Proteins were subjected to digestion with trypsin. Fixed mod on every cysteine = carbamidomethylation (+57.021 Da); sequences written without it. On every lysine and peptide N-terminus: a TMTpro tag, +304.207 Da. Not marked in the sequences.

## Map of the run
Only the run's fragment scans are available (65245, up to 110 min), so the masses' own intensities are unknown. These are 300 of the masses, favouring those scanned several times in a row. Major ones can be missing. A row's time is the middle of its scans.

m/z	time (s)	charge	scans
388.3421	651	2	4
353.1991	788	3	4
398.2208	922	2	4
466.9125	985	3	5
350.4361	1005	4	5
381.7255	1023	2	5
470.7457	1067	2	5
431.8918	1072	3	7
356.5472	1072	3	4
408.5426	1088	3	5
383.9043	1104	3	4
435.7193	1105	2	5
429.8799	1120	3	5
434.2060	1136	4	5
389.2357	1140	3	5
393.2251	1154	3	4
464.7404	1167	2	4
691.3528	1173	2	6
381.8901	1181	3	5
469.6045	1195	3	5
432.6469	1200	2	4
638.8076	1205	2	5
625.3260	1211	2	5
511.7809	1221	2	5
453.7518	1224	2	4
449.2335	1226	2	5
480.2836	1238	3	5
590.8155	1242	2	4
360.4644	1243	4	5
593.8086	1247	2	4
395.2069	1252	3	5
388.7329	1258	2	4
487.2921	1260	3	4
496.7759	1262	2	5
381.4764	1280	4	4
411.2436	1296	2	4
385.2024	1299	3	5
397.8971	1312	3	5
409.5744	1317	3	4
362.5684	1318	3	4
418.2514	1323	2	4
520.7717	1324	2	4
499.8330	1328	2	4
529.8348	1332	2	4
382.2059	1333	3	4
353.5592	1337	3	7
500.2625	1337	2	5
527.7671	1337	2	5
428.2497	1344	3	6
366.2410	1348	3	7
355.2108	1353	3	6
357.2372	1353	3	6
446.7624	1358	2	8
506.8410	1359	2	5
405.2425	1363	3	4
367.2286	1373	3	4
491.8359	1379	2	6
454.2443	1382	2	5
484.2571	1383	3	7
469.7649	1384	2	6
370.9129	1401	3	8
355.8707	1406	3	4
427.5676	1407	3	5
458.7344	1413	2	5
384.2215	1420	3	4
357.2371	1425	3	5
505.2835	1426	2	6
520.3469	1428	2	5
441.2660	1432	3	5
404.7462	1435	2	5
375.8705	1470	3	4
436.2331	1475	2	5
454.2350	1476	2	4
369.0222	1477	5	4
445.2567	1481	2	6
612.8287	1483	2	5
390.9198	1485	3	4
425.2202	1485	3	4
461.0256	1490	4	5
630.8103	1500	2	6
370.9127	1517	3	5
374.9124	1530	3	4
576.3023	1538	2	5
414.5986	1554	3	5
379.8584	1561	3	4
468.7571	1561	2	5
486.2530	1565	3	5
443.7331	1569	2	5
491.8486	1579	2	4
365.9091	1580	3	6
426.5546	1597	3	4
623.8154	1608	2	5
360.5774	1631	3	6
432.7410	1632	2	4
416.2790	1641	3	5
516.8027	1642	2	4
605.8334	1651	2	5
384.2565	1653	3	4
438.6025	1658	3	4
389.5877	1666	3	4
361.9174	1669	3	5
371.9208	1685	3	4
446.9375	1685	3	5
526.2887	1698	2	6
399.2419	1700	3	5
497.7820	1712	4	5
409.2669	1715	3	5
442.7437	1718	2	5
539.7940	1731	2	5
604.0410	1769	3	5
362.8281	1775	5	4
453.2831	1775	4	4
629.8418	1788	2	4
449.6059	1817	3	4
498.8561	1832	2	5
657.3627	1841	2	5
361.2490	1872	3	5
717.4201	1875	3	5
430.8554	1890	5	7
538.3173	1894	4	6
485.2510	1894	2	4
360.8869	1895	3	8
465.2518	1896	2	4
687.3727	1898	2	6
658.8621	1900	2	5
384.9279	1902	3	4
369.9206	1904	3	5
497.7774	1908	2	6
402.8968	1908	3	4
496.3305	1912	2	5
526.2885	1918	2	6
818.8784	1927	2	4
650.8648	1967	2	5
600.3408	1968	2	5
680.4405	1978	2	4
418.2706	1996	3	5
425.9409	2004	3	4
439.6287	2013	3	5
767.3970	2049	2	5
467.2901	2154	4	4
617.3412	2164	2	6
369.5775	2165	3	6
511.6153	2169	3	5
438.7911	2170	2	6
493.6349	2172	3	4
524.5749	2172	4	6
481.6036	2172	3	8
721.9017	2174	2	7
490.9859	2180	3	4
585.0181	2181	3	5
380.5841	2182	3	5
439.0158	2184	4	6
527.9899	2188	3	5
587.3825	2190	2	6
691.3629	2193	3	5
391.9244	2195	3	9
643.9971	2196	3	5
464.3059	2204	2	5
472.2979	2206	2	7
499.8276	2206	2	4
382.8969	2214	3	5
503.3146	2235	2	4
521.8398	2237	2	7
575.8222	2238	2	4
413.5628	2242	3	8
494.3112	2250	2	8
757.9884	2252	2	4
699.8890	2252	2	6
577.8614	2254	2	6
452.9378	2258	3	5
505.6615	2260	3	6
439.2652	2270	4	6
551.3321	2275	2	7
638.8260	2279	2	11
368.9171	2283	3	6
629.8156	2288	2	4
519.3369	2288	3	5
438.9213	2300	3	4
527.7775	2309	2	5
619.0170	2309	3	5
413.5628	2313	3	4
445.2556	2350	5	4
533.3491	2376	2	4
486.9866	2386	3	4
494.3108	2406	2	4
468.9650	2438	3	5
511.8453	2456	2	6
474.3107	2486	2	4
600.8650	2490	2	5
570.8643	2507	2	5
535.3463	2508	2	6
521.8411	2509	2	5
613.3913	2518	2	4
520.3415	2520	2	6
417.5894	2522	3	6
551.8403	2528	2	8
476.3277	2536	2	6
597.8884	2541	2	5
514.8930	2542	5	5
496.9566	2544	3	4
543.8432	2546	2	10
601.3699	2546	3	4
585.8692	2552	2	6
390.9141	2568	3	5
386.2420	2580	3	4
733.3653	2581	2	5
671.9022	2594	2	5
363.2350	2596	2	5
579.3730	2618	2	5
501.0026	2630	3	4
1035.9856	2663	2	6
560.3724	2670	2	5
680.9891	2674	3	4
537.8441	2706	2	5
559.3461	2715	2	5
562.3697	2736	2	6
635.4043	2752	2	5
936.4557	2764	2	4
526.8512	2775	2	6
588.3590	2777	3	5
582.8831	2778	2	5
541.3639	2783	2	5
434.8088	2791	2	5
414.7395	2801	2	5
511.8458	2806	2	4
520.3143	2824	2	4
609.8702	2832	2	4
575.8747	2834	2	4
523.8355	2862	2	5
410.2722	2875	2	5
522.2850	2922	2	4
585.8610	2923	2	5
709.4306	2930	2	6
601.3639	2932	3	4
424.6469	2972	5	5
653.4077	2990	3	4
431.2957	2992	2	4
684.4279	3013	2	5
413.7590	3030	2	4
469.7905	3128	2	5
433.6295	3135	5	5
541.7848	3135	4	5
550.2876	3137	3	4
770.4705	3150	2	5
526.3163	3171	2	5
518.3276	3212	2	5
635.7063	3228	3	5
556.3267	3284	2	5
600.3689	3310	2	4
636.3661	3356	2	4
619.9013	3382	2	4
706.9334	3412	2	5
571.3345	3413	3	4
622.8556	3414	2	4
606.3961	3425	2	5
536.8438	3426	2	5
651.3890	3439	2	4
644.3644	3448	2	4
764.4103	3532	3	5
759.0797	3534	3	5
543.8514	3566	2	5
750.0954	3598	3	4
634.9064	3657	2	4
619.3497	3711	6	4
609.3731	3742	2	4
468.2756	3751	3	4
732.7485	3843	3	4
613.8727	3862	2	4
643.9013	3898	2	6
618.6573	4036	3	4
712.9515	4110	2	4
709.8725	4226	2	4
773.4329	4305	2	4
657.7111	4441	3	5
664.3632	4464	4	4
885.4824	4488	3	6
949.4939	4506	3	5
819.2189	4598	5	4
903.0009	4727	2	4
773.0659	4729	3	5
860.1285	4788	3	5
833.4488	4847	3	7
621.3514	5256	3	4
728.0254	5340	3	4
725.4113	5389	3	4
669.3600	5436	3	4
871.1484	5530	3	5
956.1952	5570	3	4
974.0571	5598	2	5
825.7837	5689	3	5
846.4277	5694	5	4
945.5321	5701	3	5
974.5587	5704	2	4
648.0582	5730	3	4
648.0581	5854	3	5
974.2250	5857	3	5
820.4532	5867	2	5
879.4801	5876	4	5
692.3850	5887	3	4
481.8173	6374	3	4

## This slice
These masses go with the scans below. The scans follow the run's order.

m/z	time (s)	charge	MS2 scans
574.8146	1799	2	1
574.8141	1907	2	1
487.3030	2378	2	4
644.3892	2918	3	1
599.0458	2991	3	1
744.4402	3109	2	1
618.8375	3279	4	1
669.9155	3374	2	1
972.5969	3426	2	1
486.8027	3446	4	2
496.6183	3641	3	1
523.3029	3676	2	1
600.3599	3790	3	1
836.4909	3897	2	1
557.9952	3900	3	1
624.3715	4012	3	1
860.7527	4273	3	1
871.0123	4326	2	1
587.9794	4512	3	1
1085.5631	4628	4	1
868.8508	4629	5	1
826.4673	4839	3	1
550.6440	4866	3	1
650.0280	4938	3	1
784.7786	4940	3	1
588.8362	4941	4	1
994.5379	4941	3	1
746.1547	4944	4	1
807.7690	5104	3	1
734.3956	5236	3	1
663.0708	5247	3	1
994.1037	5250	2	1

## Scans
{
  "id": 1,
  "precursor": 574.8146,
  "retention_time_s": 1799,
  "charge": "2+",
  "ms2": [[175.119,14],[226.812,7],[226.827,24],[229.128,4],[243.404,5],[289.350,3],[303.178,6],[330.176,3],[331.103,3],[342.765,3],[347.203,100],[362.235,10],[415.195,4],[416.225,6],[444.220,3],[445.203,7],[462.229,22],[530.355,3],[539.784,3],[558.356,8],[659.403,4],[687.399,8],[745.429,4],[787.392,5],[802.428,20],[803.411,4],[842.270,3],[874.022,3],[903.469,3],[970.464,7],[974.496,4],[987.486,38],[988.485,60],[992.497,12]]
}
Annotated peaks:
- 175.12: y1 +R
- 347.20: y3 +TA
- 462.23: y4 +N[+0.9840]
- 787.39: y7 +PVE
- 362.24: b1 +G
- 558.36: b3 +PV
- 687.40: b4 +E
- 802.43: b5 +N[+0.9840]
- 903.47: b6 +T
- 229.13: y2-17
- 330.18: y3-17
- 444.22: y4-18
- 445.20: y4-17
- 659.40: a4
Best hit: GPVEN[+0.9840]TAR
Posterior probability: 0.99
Other possibilities: none

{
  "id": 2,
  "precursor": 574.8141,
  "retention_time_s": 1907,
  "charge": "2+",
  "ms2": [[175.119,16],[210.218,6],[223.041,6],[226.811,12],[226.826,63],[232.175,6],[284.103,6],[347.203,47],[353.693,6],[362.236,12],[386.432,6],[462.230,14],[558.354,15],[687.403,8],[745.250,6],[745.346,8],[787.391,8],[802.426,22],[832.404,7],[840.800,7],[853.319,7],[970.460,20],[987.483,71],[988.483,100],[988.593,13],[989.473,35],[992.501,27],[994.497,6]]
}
Same precursor as scan 1, but 2 min later. Recurring here: scan 1's b1, b3, b4, b5, y1, y3, y4 and y7.
Annotated peaks:
- 175.12: y1 +R
- 347.20: y3 +TA
- 462.23: y4 +N[+0.9840]
- 787.39: y7 +PVE
- 362.24: b1 +G
- 558.35: b3 +PV
- 687.40: b4 +E
- 802.43: b5 +N[+0.9840]
Best hit: GPVEN[+0.9840]TAR
Posterior probability: 0.99
Other possibilities: none

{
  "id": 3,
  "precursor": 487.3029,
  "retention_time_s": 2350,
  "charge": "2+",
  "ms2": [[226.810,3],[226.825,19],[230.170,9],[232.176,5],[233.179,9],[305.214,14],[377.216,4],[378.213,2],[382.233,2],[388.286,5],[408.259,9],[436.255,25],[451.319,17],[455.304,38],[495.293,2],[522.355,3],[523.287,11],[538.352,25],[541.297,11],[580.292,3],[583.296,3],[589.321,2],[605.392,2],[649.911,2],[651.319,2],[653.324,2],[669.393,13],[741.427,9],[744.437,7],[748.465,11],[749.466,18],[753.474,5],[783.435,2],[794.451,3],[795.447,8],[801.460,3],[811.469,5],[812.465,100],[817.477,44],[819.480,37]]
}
Annotated peaks: no ion series assigned
Best hit: not identified

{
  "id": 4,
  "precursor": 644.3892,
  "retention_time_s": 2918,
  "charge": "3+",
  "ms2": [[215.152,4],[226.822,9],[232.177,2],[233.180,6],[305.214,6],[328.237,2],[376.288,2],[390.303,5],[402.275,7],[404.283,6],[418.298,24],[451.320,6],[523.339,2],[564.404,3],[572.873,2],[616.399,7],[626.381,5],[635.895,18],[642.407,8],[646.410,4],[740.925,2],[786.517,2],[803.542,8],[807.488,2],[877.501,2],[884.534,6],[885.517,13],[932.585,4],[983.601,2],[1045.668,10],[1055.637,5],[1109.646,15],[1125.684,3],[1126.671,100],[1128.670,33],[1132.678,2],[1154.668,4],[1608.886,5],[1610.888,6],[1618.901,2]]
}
Annotated peaks:
- 451.32: y1 +K
- 564.40: y2 +L
- 807.49: y4 +NE
- 740.93: b7(2+)
- 305.21: whole tag
Best hit: KQMQNELK
Posterior probability: 0.90
Other possibilities: none

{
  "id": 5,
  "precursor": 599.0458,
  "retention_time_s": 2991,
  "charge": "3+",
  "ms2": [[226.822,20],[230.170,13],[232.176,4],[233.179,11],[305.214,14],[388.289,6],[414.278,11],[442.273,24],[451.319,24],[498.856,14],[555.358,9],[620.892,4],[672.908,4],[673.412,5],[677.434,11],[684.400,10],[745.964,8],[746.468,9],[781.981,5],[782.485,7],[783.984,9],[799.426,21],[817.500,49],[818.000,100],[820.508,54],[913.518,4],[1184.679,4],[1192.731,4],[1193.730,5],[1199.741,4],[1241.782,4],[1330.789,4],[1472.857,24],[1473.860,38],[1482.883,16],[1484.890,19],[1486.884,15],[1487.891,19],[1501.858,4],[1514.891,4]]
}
Annotated peaks:
- 451.32: y1 +K
- 498.86: y3(2+) +LK
- 620.89: y5(2+) +ED
- 677.43: y6(2+) +L
- 442.27: b1 +H
- 555.36: b2 +L
- 684.40: b3 +E
- 799.43: b4 +D
- 672.91: b6(2+) +LK
- 414.28: a1
- 305.21: whole tag
- 673.41: b6(2+) iso1
Best hit: HLEDLKK
Posterior probability: 0.99
Other possibilities: none

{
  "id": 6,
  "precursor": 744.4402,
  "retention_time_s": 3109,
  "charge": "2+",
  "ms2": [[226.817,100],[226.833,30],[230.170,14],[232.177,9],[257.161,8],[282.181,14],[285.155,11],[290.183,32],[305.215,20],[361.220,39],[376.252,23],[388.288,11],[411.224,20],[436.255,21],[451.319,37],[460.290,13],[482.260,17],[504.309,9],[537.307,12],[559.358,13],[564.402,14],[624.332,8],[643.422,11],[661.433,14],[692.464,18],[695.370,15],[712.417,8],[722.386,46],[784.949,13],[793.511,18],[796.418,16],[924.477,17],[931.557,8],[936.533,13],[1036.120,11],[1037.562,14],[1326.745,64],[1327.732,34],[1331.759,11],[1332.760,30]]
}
Annotated peaks:
- 451.32: y1 +K
- 564.40: y2 +I
- 692.46: y3 +Q
- 793.51: y4 +T
- 436.26: b1 +M
- 537.31: b2 +T
- 624.33: b3 +S
- 695.37: b4 +A
- 796.42: b5 +T
- 924.48: b6 +Q
- 1037.56: b7 +I
- 305.22: whole tag
Best hit: MTSATQIK
Posterior probability: 0.99
Other possibilities: none

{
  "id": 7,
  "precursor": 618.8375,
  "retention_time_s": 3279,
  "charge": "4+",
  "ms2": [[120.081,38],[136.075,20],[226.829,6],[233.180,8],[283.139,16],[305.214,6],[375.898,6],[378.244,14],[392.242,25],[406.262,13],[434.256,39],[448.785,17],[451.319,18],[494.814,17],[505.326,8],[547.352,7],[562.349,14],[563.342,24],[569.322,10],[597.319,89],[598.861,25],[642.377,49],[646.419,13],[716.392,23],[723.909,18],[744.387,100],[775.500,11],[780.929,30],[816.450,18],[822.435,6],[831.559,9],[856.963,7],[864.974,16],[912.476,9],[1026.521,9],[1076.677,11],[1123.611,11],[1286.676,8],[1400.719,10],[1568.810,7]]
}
Annotated peaks:
- 451.32: y1 +K
- 775.50: y4 +PNI
- 494.81: y6(2+) +GR
- 563.34: y7(2+) +H
- 375.90: y7(3+)
- 598.86: y8(2+) +A
- 642.38: y9(2+) +S
- 723.91: y10(2+) +Y
- 780.93: y11(2+) +N
- 816.45: y12(2+) +A
- 864.97: y13(2+) +P
- 434.26: b1 +E
- 597.32: b2 +Y
- 744.39: b3 +F
- 912.48: b5 +PA
- 1026.52: b6 +N
- 406.26: a1
- 569.32: a2
- 716.39: a3
- 283.14: internal PAN
- 120.08: immonium F
- 136.08: immonium Y
- 305.21: whole tag
Best hit: EYFPANYSAHGRPNIK
Posterior probability: 0.99
Other possibilities: none

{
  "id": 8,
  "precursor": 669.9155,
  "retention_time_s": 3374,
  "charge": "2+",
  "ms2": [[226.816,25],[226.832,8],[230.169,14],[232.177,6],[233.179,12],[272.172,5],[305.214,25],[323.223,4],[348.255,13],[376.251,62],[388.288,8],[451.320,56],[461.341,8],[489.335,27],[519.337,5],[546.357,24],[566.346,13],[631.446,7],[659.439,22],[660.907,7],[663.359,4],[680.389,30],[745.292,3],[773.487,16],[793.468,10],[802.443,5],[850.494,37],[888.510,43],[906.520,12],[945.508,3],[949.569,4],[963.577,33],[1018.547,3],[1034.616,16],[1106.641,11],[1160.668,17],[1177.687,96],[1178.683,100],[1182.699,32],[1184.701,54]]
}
Annotated peaks:
- 451.32: y1 +K
- 566.35: y2 +D
- 680.39: y3 +N
- 793.47: y4 +L
- 850.49: y5 +G
- 963.58: y6 +L
- 376.25: b1 +A
- 489.34: b2 +L
- 546.36: b3 +G
- 659.44: b4 +L
- 773.49: b5 +N
- 888.51: b6 +D
- 663.36: y3-17
- 348.26: a1
- 461.34: a2
- 631.45: a4
- 660.91: prec-18(2+)
- 305.21: whole tag
Best hit: ALGLNDK
Posterior probability: 0.99
Other possibilities: none

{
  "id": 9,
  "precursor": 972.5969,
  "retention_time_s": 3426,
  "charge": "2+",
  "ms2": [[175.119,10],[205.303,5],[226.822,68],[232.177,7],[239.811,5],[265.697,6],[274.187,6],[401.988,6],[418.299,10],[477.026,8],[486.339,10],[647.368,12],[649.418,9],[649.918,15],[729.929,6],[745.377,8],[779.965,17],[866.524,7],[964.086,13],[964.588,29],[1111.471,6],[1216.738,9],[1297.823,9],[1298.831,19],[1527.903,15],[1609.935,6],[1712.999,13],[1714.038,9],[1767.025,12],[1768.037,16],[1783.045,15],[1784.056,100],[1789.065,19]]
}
Annotated peaks:
- 175.12: y1 +R
- 274.19: y2 +V
- 486.34: y4 +VI
- 1297.82: y8
- 649.42: y8(2+)
- 418.30: b1 +I
- 647.37: b3 +ND
- 1216.74: b5 +KH
- 729.93: b7(2+) +IE
- 964.09: prec-17(2+)
- 649.92: y8(2+) iso1
- 964.59: prec-17(2+) iso1
Best hit: INDKHIEVIVR
Posterior probability: 0.99
Other possibilities: none

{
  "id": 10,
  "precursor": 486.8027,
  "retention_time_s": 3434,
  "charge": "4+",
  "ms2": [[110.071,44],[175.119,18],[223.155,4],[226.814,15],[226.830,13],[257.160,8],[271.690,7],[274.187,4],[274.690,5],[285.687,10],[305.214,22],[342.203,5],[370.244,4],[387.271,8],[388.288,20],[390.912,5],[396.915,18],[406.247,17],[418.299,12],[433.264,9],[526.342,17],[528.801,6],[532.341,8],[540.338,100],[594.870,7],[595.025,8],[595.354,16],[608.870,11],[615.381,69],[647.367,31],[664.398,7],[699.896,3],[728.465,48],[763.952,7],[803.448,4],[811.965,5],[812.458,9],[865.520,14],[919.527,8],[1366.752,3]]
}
Same neutral mass as scan 9, in a different charge state and at about the same time. Shared peaks include that scan's b1, b3, y1 and y2.
Annotated peaks:
- 175.12: y1 +R
- 274.19: y2 +V
- 387.27: y3 +I
- 615.38: y5 +EV
- 728.47: y6 +I
- 865.52: y7 +H
- 433.26: y7(2+)
- 763.95: y10(2+) +NDK
- 418.30: b1 +I
- 532.34: b2 +N
- 647.37: b3 +D
- 540.34: b4(2+) +K
- 608.87: b5(2+) +H
- 406.25: b5(3+)
- 257.16: y2-17
- 370.24: y3-17
- 342.20: internal IEV
- 110.07: immonium H
- 305.21: whole tag
Best hit: INDKHIEVIVR
Posterior probability: 0.99
Other possibilities: none

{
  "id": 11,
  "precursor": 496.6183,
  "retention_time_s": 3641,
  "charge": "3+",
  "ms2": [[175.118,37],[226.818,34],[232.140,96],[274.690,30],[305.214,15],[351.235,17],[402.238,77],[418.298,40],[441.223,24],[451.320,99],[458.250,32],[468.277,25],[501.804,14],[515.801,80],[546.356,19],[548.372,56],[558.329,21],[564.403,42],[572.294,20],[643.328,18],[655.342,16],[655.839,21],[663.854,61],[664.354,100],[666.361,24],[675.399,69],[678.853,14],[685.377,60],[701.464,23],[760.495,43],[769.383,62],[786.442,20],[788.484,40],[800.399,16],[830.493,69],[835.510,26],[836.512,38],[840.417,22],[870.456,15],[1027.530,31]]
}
Annotated peaks:
- 175.12: y1 +R
- 458.25: y3 +PW
- 572.29: y4 +N
- 685.38: y5 +I
- 800.40: y6 +D
- 1027.53: y9 +GGL
- 402.24: b5(2+)
- 515.80: b7(2+) +IN
- 441.22: y3-17
- 558.33: b3-17
- 786.44: b5-17
- 305.21: whole tag
Best hit: RGGLDINPWR
Posterior probability: 0.99
Other possibilities: none

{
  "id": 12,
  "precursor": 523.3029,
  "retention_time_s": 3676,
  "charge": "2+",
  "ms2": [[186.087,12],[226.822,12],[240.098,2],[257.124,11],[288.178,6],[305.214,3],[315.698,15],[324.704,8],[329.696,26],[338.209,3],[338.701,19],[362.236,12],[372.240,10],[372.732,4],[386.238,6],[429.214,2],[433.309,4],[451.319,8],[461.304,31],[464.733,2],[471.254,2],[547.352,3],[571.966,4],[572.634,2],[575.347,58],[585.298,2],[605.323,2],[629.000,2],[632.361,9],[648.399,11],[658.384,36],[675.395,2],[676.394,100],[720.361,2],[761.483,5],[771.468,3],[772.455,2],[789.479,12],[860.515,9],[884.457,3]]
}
Annotated peaks: no ion series assigned
Best hit: none found

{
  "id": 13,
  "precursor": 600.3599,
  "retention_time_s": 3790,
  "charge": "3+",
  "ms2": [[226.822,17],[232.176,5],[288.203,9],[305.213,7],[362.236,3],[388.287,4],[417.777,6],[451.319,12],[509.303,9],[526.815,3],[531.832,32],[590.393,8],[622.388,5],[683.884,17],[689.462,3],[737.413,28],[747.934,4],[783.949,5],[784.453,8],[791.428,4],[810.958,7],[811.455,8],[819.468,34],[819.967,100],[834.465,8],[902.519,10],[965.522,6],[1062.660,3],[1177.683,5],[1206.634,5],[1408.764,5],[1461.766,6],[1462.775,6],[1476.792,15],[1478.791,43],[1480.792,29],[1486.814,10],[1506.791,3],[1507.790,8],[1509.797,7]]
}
Annotated peaks:
- 451.32: y1 +K
- 417.78: y4(2+) +QVR
- 1062.66: y6 +VE
- 531.83: y6(2+)
- 1177.68: y7 +D
- 362.24: b1 +G
- 509.30: b2 +F
- 622.39: b3 +I
- 737.41: b4 +D
- 965.52: b6 +VE
- 590.39: y2-17
- 689.46: y3-17
- 305.21: whole tag
Best hit: GFIDVEQVRK
Posterior probability: 0.99
Other possibilities: none

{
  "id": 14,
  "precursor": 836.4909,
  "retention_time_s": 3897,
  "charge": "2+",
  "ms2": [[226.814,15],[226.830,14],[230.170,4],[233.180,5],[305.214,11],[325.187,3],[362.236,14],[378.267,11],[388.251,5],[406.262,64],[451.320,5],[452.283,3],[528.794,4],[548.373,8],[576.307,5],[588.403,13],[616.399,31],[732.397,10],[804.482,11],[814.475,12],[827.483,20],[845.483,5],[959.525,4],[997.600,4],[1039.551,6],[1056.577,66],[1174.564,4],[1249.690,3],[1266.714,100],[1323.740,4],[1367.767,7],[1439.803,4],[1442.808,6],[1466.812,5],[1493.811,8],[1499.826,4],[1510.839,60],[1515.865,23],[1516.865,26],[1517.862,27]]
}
Annotated peaks:
- 576.31: y5
- 732.40: y7 +GV
- 845.48: y8 +L
- 959.53: y9 +N
- 1056.58: y10 +P
- 528.79: y10(2+)
- 1266.71: y12 +PI
- 406.26: b1 +T
- 616.40: b3 +PI
- 997.60: b7
- 1039.55: y10-17
- 1249.69: y12-17
- 378.27: a1
- 588.40: a3
- 325.19: internal IPN
- 305.21: whole tag
Best hit: TPIPNLGVSNTVR
Posterior probability: 0.99
Other possibilities: none

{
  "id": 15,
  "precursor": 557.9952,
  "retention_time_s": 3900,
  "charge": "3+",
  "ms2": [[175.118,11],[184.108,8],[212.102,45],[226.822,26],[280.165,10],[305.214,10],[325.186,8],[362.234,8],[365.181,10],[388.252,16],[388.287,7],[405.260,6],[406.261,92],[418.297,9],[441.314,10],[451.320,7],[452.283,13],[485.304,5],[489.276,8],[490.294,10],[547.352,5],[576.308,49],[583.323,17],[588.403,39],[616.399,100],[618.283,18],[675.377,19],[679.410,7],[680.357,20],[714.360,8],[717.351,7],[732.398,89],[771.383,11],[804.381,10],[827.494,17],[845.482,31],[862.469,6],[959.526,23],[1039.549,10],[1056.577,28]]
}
Same neutral mass as scan 14, at another charge and at about the same time. Recurring here: scan 14's b1, b3, y5, y7, y8, y9 and y10.
Annotated peaks:
- 175.12: y1 +R
- 489.28: y4 +NTV
- 576.31: y5 +S
- 675.38: y6 +V
- 732.40: y7 +G
- 845.48: y8 +L
- 959.53: y9 +N
- 1056.58: y10 +P
- 406.26: b1 +T
- 616.40: b3 +PI
- 827.49: b5 +PN
- 1039.55: y10-17
- 485.30: b2-18
- 588.40: a3
- 184.11: internal PN-28
- 212.10: internal PN
- 325.19: internal IPN
- 305.21: whole tag
Best hit: TPIPNLGVSNTVR
Posterior probability: 0.99
Other possibilities: none

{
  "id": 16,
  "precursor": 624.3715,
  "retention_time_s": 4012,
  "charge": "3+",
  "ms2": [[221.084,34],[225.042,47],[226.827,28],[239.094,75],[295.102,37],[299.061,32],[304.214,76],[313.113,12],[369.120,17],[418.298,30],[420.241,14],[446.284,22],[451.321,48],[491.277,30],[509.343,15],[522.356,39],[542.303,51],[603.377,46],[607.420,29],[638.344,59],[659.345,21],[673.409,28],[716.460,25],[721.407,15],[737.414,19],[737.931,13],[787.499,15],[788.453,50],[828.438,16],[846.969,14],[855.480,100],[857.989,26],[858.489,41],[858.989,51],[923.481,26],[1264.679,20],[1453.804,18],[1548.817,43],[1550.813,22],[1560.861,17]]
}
Annotated peaks:
- 607.42: y2 +KR
- 304.21: y2(2+)
- 1453.80: y10
- 418.30: b1 +I
- 721.41: b4 +ESS
- 923.48: b6 +MA
- 1264.68: b9 +IID
Best hit: IESSMAIIDKR
Posterior probability: 0.90
Other possibilities: none

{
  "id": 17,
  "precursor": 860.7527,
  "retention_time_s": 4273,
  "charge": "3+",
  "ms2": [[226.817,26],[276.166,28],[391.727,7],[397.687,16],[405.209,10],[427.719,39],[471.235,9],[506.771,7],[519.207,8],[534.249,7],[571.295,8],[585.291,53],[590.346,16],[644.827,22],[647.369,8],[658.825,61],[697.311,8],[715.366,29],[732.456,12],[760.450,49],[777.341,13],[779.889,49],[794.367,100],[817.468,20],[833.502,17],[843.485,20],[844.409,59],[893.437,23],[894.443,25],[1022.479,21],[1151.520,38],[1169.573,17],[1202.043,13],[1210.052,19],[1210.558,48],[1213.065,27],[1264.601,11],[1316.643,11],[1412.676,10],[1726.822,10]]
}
Annotated peaks:
- 276.17: y2 +TR
- 405.21: y3 +E
- 534.25: y4 +E
- 697.31: y5 +Y
- 794.37: y6 +P
- 397.69: y6(2+)
- 893.44: y7 +V
- 1022.48: y8 +E
- 1151.52: y9 +E
- 1264.60: y10 +I
- 1726.82: y14
- 427.72: b4(2+)
- 471.24: b5(2+) +S
- 1169.57: b7 +VE
- 585.29: b7(2+)
- 1316.64: b8 +F
- 658.83: b8(2+)
- 715.37: b9(2+) +I
- 779.89: b10(2+) +E
- 844.41: b11(2+) +E
- 777.34: y6-17
- 519.21: internal PYEE
- 894.44: y7 iso1
Best hit: YRDDSVEFIEEVPYEETR
Posterior probability: 0.99
Other possibilities: none

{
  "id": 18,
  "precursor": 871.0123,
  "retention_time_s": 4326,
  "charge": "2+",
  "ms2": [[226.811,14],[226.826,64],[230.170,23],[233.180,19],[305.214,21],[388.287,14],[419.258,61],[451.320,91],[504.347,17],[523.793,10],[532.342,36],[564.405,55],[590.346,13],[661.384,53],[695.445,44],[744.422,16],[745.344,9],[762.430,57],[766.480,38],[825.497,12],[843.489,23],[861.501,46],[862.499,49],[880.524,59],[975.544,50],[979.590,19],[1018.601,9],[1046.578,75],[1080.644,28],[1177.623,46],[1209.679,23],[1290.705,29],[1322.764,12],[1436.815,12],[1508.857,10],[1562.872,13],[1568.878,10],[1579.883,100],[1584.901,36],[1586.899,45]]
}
Annotated peaks:
- 451.32: y1 +K
- 564.41: y2 +L
- 695.45: y3 +M
- 766.48: y4 +A
- 880.52: y5 +N
- 979.59: y6 +V
- 1080.64: y7 +T
- 1209.68: y8 +E
- 1322.76: y9 +I
- 419.26: b1 +N
- 532.34: b2 +I
- 661.38: b3 +E
- 762.43: b4 +T
- 861.50: b5 +V
- 975.54: b6 +N
- 1046.58: b7 +A
- 1177.62: b8 +M
- 1290.71: b9 +L
- 744.42: b4-18
- 843.49: b5-18
- 504.35: a2
- 862.50: prec-17(2+)
- 305.21: whole tag
Best hit: NIETVNAMLK
Posterior probability: 0.99
Other possibilities: none

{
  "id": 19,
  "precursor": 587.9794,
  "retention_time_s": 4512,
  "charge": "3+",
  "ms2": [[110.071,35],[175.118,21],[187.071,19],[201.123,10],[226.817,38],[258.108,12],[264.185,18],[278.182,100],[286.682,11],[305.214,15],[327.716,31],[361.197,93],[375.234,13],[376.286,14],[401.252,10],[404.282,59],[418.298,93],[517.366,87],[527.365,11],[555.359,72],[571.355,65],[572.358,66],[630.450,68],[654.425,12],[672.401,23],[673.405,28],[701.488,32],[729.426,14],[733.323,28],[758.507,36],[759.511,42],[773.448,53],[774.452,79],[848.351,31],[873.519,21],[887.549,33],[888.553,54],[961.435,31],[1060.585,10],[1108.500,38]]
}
Annotated peaks:
- 175.12: y1 +R
- 361.20: y2 +W
- 733.32: y5 +QED
- 848.35: y6 +D
- 961.44: y7 +L
- 1108.50: y8 +F
- 418.30: b1 +L
- 555.36: b2 +H
- 278.18: b2(2+)
- 654.43: b3 +V
- 327.72: b3(2+)
- 401.25: b4(2+) +F
- 527.37: a2
- 110.07: immonium H
- 305.21: whole tag
Best hit: LHVFLDQEDWR
Posterior probability: 0.99
Other possibilities: none

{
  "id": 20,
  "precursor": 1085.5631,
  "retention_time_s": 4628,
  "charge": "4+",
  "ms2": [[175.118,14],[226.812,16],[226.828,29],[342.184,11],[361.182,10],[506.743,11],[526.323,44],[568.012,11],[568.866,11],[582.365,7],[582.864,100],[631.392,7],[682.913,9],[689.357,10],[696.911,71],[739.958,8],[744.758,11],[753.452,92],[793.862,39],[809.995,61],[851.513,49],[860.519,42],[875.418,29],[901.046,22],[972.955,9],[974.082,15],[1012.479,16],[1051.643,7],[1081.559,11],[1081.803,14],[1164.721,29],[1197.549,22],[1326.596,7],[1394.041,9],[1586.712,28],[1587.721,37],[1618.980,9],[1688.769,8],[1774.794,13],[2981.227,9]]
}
Annotated peaks:
- 175.12: y1 +R
- 361.18: y3 +AD
- 689.36: y6 +TNI
- 875.42: y8 +GE
- 1012.48: y9 +H
- 506.74: y9(2+)
- 1197.55: y11 +GQ
- 1326.60: y12 +E
- 1586.71: y14 +PY
- 793.86: y14(2+)
- 1774.79: y16 +ST
- 972.96: y18(2+) +GI
- 1051.64: b4
- 526.32: b4(2+)
- 1164.72: b5 +L
- 582.86: b5(2+)
- 631.39: b6(2+) +P
- 696.91: b7(2+) +M
- 753.45: b8(2+) +L
- 1618.98: b9 +I
- 810.00: b9(2+)
- 860.52: b10(2+) +T
- 974.08: b12(2+) +VQ
- 851.51: b10-18(2+)
- 901.05: b11-18(2+)
- 342.18: internal LPM
- 1587.72: y14 iso1
Best hit: KGQELPMLITVQNNGYGISTPYEGQHGETNIADR
Posterior probability: 0.99
Other possibilities: none

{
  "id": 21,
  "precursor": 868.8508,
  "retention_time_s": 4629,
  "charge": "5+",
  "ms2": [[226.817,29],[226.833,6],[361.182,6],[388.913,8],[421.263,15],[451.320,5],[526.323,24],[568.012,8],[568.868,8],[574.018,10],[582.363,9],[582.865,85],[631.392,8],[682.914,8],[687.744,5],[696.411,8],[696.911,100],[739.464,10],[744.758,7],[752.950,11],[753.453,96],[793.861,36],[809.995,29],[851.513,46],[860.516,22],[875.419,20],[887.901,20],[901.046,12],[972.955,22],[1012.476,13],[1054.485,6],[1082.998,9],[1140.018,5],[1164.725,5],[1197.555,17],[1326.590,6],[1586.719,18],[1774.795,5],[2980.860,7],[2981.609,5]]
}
Annotated peaks:
- 361.18: y3 +ADR
- 875.42: y8
- 1012.48: y9 +H
- 1197.56: y11 +GQ
- 1326.59: y12 +E
- 1586.72: y14 +PY
- 793.86: y14(2+)
- 1774.80: y16 +ST
- 887.90: y16(2+)
- 972.96: y18(2+) +GI
- 1054.49: y19(2+) +Y
- 1083.00: y20(2+) +G
- 1140.02: y21(2+) +N
- 526.32: b4(2+)
- 1164.73: b5 +L
- 582.87: b5(2+)
- 631.39: b6(2+) +P
- 696.91: b7(2+) +M
- 753.45: b8(2+) +L
- 810.00: b9(2+) +I
- 860.52: b10(2+) +T
- 851.51: b10-18(2+)
- 901.05: b11-18(2+)
Best hit: KGQELPMLITVQNNGYGISTPYEGQHGETNIADR picked at isotope +1
Posterior probability: 0.95
Other possibilities: none

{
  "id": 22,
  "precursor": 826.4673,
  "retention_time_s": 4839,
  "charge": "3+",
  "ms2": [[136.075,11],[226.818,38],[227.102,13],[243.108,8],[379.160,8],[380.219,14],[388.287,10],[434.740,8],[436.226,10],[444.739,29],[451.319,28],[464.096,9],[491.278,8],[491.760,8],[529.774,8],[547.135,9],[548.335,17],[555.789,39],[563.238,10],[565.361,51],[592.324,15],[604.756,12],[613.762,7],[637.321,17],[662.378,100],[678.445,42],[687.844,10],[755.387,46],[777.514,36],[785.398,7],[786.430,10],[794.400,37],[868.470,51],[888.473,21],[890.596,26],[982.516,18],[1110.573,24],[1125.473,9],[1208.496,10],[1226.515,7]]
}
Annotated peaks:
- 451.32: y1 +K
- 565.36: y2 +N
- 678.45: y3 +I
- 777.51: y4 +V
- 890.60: y5 +I
- 491.28: b2 +GE
- 592.32: b3 +T
- 755.39: b4 +Y
- 868.47: b5 +L
- 982.52: b6 +N
- 1110.57: b7 +Q
- 548.34: y2-17
- 243.11: internal NQ
- 379.16: internal YTN
- 136.08: immonium Y
Best hit: GETYLNQYTNVIVINK
Posterior probability: 0.99
Other possibilities: none

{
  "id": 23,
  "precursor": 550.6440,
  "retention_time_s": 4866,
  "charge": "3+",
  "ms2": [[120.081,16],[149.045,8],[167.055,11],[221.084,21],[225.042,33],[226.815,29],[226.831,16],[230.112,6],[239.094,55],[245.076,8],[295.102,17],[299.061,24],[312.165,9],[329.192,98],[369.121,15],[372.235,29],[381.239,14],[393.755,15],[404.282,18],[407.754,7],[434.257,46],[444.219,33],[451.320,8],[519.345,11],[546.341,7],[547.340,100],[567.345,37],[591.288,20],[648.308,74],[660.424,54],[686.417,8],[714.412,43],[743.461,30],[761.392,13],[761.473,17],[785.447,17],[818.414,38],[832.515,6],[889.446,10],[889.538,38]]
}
Annotated peaks:
- 329.19: y3 +GPR
- 444.22: y4 +N[+0.9840]
- 591.29: y5 +F
- 648.31: y6 +G
- 761.39: y7 +L
- 818.41: y8 +G
- 889.45: y9 +A
- 434.26: b1 +E
- 547.34: b2 +L
- 660.42: b3 +L
- 761.47: b4 +T
- 832.52: b5 +A
- 889.54: b6 +G
- 312.17: y3-17
- 743.46: b4-18
- 519.35: a2
- 230.11: internal TAG
- 120.08: immonium F
Best hit: ELLTAGLGFN[+0.9840]GPR
Posterior probability: 0.99
Other possibilities: none

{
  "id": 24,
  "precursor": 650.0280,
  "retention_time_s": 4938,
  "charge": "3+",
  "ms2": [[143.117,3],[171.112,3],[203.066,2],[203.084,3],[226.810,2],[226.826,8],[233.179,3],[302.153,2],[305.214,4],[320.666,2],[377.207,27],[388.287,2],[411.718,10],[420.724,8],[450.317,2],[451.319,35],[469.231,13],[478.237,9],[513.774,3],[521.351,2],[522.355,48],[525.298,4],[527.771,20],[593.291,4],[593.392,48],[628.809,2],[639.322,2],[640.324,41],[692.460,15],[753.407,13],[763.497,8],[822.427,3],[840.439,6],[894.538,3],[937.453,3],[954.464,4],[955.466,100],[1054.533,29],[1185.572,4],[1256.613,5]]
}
Annotated peaks:
- 451.32: y1 +K
- 522.36: y2 +A
- 593.39: y3 +A
- 692.46: y4 +V
- 763.50: y5 +A
- 894.54: y6 +M
- 525.30: b2 +GY
- 640.32: b3 +D
- 753.41: b4 +L
- 840.44: b5 +S
- 955.47: b6 +D
- 1054.53: b7 +V
- 1185.57: b8 +M
- 1256.61: b9 +A
- 822.43: b5-18
- 937.45: b6-18
- 143.12: internal AV-28
- 171.11: internal AV
- 203.07: internal SD
- 203.08: internal MA
- 302.15: internal VMA
- 305.21: whole tag
Best hit: GYDLSDVMAVAAK
Posterior probability: 0.99
Other possibilities: none

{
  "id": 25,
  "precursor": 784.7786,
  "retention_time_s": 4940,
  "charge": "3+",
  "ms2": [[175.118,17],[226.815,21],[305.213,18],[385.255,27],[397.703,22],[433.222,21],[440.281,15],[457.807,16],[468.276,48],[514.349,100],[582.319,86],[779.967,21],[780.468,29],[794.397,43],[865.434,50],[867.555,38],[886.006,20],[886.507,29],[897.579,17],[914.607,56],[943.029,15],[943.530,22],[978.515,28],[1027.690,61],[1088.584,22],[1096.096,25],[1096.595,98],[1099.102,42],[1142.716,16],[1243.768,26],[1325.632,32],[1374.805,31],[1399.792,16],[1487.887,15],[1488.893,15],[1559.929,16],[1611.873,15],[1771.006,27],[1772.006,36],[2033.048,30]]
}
Annotated peaks:
- 175.12: y1 +R
- 385.26: y3 +PL
- 914.61: y5 +PK
- 457.81: y5(2+)
- 1027.69: y6 +L
- 514.35: y6(2+)
- 1142.72: y7 +D
- 1243.77: y8 +T
- 1374.81: y9 +M
- 1487.89: y10 +L
- 779.97: y11(2+) +A
- 1771.01: y13 +PD
- 886.01: y13(2+)
- 943.03: y14(2+) +N
- 468.28: b1 +Y
- 582.32: b2 +N
- 794.40: b4 +PD
- 865.43: b5 +A
- 978.52: b6 +L
- 1325.63: b9 +MTD
- 897.58: y5-17
- 440.28: a1
- 305.21: whole tag
- 780.47: y11(2+) iso1
- 886.51: y13(2+) iso1
- 943.53: y14(2+) iso1
- 1488.89: y10 iso1
- 1772.01: y13 iso1
Best hit: YNPDALMTDLPKPLR
Posterior probability: 0.99
Other possibilities: none

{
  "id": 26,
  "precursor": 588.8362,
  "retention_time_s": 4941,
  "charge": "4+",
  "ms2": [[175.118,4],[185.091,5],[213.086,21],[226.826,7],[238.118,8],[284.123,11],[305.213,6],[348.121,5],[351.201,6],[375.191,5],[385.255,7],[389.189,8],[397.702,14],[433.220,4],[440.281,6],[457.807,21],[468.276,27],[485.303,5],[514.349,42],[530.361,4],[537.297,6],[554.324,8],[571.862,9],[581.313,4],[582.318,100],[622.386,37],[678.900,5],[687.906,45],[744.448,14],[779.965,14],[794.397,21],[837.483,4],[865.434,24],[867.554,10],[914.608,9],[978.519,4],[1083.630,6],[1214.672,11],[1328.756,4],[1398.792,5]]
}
The same neutral mass as scan 25, at another charge and at about the same time. The peaks in common include that scan's b5, b6, y1, y3, y5, y5(2+), y6(2+) and y11(2+).
Annotated peaks:
- 175.12: y1 +R
- 385.26: y3 +PL
- 914.61: y5 +PK
- 457.81: y5(2+)
- 514.35: y6(2+) +L
- 571.86: y7(2+) +D
- 622.39: y8(2+) +T
- 687.91: y9(2+) +M
- 744.45: y10(2+) +L
- 779.97: y11(2+) +A
- 837.48: y12(2+) +D
- 468.28: b1 +Y
- 582.32: b2 +N
- 794.40: b4 +PD
- 865.43: b5 +A
- 978.52: b6 +L
- 678.90: y9-18(2+)
- 440.28: a1
- 554.32: a2
- 185.09: internal PD-28
- 213.09: internal PD
- 284.12: internal PDA
- 348.12: internal MTD
- 530.36: internal PK
- 305.21: whole tag
Best hit: YNPDALMTDLPKPLR
Posterior probability: 0.99
Other possibilities: none

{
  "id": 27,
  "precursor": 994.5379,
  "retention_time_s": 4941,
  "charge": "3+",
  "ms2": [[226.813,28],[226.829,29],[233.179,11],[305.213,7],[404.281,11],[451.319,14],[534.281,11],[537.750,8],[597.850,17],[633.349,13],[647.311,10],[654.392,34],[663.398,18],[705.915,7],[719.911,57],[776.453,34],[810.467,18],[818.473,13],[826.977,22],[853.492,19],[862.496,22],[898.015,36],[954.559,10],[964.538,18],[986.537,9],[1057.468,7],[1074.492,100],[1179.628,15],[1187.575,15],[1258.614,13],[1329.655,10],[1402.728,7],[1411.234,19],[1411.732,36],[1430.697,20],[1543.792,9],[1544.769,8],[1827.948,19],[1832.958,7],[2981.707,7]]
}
Annotated peaks:
- 1074.49: y10
- 537.75: y10(2+)
- 1187.58: y11 +L
- 1258.61: y12 +A
- 1329.66: y13 +A
- 1430.70: y14 +T
- 1543.79: y15 +I
- 404.28: b1 +V
- 633.35: b3 +ND
- 597.85: b5(2+) +KE
- 654.39: b6(2+) +L
- 719.91: b7(2+) +M
- 776.45: b8(2+) +I
- 826.98: b9(2+) +T
- 862.50: b10(2+) +A
- 898.02: b11(2+) +A
- 954.56: b12(2+) +L
- 1057.47: y10-17
- 853.49: b10-18(2+)
- 305.21: whole tag
Best hit: VNDKELMITAALPGSGEWGTQR
Posterior probability: 0.90
Other possibilities: none

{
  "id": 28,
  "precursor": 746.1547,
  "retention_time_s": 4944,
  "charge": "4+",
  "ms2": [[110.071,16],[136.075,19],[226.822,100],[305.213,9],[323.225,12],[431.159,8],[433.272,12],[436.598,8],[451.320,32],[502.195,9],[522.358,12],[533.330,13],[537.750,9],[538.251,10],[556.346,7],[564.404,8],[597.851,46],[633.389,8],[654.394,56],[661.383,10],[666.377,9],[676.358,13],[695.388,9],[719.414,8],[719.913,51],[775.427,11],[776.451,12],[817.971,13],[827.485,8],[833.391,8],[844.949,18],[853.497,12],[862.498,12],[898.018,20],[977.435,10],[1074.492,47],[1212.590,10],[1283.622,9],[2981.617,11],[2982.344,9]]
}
Same neutral mass as scan 27, at another charge and at about the same time. The peaks in common include scan 27's b5(2+), b6(2+), b7(2+), b8(2+), b10(2+), b11(2+), y10 and y10(2+).
Annotated peaks:
- 833.39: y7
- 977.44: y9 +GS
- 1074.49: y10 +P
- 537.75: y10(2+)
- 533.33: b4(2+)
- 597.85: b5(2+) +E
- 654.39: b6(2+) +L
- 719.91: b7(2+) +M
- 776.45: b8(2+) +I
- 862.50: b10(2+) +TA
- 898.02: b11(2+) +A
- 817.97: b9-18(2+)
- 853.50: b10-18(2+)
- 305.21: whole tag
- 538.25: y10(2+) iso1
Best hit: VNDKELMITAALPGSGEWGTQR
Posterior probability: 0.90
Other possibilities: none

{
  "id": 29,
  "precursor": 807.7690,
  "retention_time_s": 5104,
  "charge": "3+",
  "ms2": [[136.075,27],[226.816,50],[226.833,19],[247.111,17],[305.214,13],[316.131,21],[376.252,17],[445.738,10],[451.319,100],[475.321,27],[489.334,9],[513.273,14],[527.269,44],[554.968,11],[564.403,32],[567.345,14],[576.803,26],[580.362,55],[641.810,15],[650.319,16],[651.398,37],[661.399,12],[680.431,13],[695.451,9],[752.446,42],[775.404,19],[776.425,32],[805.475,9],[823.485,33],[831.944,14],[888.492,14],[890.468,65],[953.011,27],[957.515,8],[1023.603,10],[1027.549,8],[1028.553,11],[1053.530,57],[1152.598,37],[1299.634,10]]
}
Annotated peaks:
- 451.32: y1 +K
- 580.36: y2 +E
- 651.40: y3 +A
- 752.45: y4 +T
- 823.49: y5 +A
- 1023.60: y7 +SL
- 376.25: b1 +A
- 475.32: b2 +V
- 661.40: b3 +W
- 776.43: b4 +D
- 890.47: b5 +N
- 1053.53: b6 +Y
- 1152.60: b7 +V
- 1299.63: b8 +M[+15.9949]
- 805.48: y5-18
- 247.11: internal VM[+15.9949]
- 136.08: immonium Y
- 305.21: whole tag
Best hit: AVWDNYVM[+15.9949]VSLATAEK
Posterior probability: 0.99
Other possibilities: none

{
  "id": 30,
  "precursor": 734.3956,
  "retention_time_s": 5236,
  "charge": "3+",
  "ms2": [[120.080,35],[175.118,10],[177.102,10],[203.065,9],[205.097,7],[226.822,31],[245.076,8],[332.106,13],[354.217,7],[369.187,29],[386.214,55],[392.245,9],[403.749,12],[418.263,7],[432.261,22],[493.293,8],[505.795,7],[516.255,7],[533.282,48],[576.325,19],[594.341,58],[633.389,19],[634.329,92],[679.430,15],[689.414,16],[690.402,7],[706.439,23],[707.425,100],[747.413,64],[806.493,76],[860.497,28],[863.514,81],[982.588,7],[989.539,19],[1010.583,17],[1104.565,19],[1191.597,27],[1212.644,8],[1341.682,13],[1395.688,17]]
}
Annotated peaks:
- 175.12: y1 +R
- 386.21: y3 +PN
- 533.28: y4 +F
- 634.33: y5 +T
- 747.41: y6 +I
- 860.50: y7 +L
- 989.54: y8 +E
- 1104.57: y9 +D
- 1191.60: y10 +S
- 1395.69: y12 +GF
- 392.25: b1 +S
- 493.29: b2 +T
- 594.34: b3 +T
- 707.43: b4 +L
- 806.49: b5 +V
- 863.51: b6 +G
- 1010.58: b7 +F
- 1212.64: b9 +SD
- 1341.68: b10 +E
- 369.19: y3-17
- 516.26: y4-17
- 576.33: b3-18
- 689.41: b4-18
- 679.43: a4
- 982.59: a7
- 177.10: internal GF-28
- 203.07: internal SD
- 205.10: internal GF
- 245.08: internal DE
- 332.11: internal SDE
- 120.08: immonium F
Best hit: STTLVGFSDELITFPNR
Posterior probability: 0.99
Other possibilities: none

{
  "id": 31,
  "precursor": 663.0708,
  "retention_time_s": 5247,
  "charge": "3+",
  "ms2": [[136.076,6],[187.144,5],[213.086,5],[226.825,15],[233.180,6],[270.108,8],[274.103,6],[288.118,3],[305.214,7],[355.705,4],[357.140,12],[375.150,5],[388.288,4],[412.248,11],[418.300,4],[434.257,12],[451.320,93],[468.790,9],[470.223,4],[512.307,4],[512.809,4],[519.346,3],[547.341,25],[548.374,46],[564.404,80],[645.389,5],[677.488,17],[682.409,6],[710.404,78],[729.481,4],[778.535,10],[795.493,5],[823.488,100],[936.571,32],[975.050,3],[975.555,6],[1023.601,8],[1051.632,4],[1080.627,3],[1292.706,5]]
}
Annotated peaks:
- 451.32: y1 +K
- 564.40: y2 +L
- 677.49: y3 +L
- 778.54: y4 +T
- 1051.63: y7 +SGE
- 434.26: b1 +E
- 547.34: b2 +L
- 710.40: b3 +Y
- 823.49: b4 +L
- 936.57: b5 +I
- 1023.60: b6 +S
- 1080.63: b7 +G
- 1292.71: b9-18
- 519.35: a2
- 682.41: a3
- 795.49: a4
- 270.11: internal GET-18
- 274.10: internal SGE
- 288.12: internal GET
- 375.15: internal SGET
- 136.08: immonium Y
- 305.21: whole tag
Best hit: ELYLISGETLLK
Posterior probability: 0.99
Other possibilities: none

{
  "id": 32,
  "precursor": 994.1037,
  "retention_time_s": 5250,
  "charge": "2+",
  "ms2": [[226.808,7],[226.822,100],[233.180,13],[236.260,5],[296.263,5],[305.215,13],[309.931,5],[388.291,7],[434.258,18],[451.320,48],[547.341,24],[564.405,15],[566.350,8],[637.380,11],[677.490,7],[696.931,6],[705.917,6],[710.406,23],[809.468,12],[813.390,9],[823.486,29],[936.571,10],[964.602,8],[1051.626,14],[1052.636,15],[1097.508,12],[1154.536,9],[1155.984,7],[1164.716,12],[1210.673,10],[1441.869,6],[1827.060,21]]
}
The same neutral mass as scan 31, in a different charge state and at about the same time. Recurring here: scan 31's b2, b3, b4, b5, y1, y2, y3 and y7.
Annotated peaks:
- 451.32: y1 +K
- 564.41: y2 +L
- 677.49: y3 +L
- 964.60: y6 +GET
- 1051.63: y7 +S
- 1164.72: y8 +I
- 434.26: b1 +E
- 547.34: b2 +L
- 710.41: b3 +Y
- 823.49: b4 +L
- 936.57: b5 +I
- 305.22: whole tag
- 1052.64: y7 iso1
Best hit: ELYLISGETLLK
Posterior probability: 0.99
Other possibilities: none

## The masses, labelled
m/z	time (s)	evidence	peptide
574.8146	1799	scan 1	GPVEN[+0.9840]TAR
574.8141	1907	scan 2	GPVEN[+0.9840]TAR
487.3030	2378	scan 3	unassigned
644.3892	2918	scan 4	KQMQNELK
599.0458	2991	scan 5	HLEDLKK
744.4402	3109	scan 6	MTSATQIK
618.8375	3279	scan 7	EYFPANYSAHGRPNIK
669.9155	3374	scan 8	ALGLNDK
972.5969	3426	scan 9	INDKHIEVIVR
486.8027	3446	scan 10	INDKHIEVIVR
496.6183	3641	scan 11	RGGLDINPWR
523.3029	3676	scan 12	unassigned
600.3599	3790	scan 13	GFIDVEQVRK
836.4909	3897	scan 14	TPIPNLGVSNTVR
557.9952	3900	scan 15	TPIPNLGVSNTVR
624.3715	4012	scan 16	IESSMAIIDKR
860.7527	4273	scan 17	YRDDSVEFIEEVPYEETR
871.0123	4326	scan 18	NIETVNAMLK
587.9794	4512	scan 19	LHVFLDQEDWR
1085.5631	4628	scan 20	KGQELPMLITVQNNGYGISTPYEGQHGETNIADR
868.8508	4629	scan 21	KGQELPMLITVQNNGYGISTPYEGQHGETNIADR picked at isotope +1
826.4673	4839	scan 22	GETYLNQYTNVIVINK
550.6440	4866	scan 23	ELLTAGLGFN[+0.9840]GPR
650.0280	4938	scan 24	GYDLSDVMAVAAK
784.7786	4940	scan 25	YNPDALMTDLPKPLR
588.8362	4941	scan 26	YNPDALMTDLPKPLR
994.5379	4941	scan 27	VNDKELMITAALPGSGEWGTQR
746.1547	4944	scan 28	VNDKELMITAALPGSGEWGTQR
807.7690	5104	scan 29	AVWDNYVM[+15.9949]VSLATAEK
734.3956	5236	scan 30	STTLVGFSDELITFPNR
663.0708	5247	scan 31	ELYLISGETLLK
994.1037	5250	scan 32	ELYLISGETLLK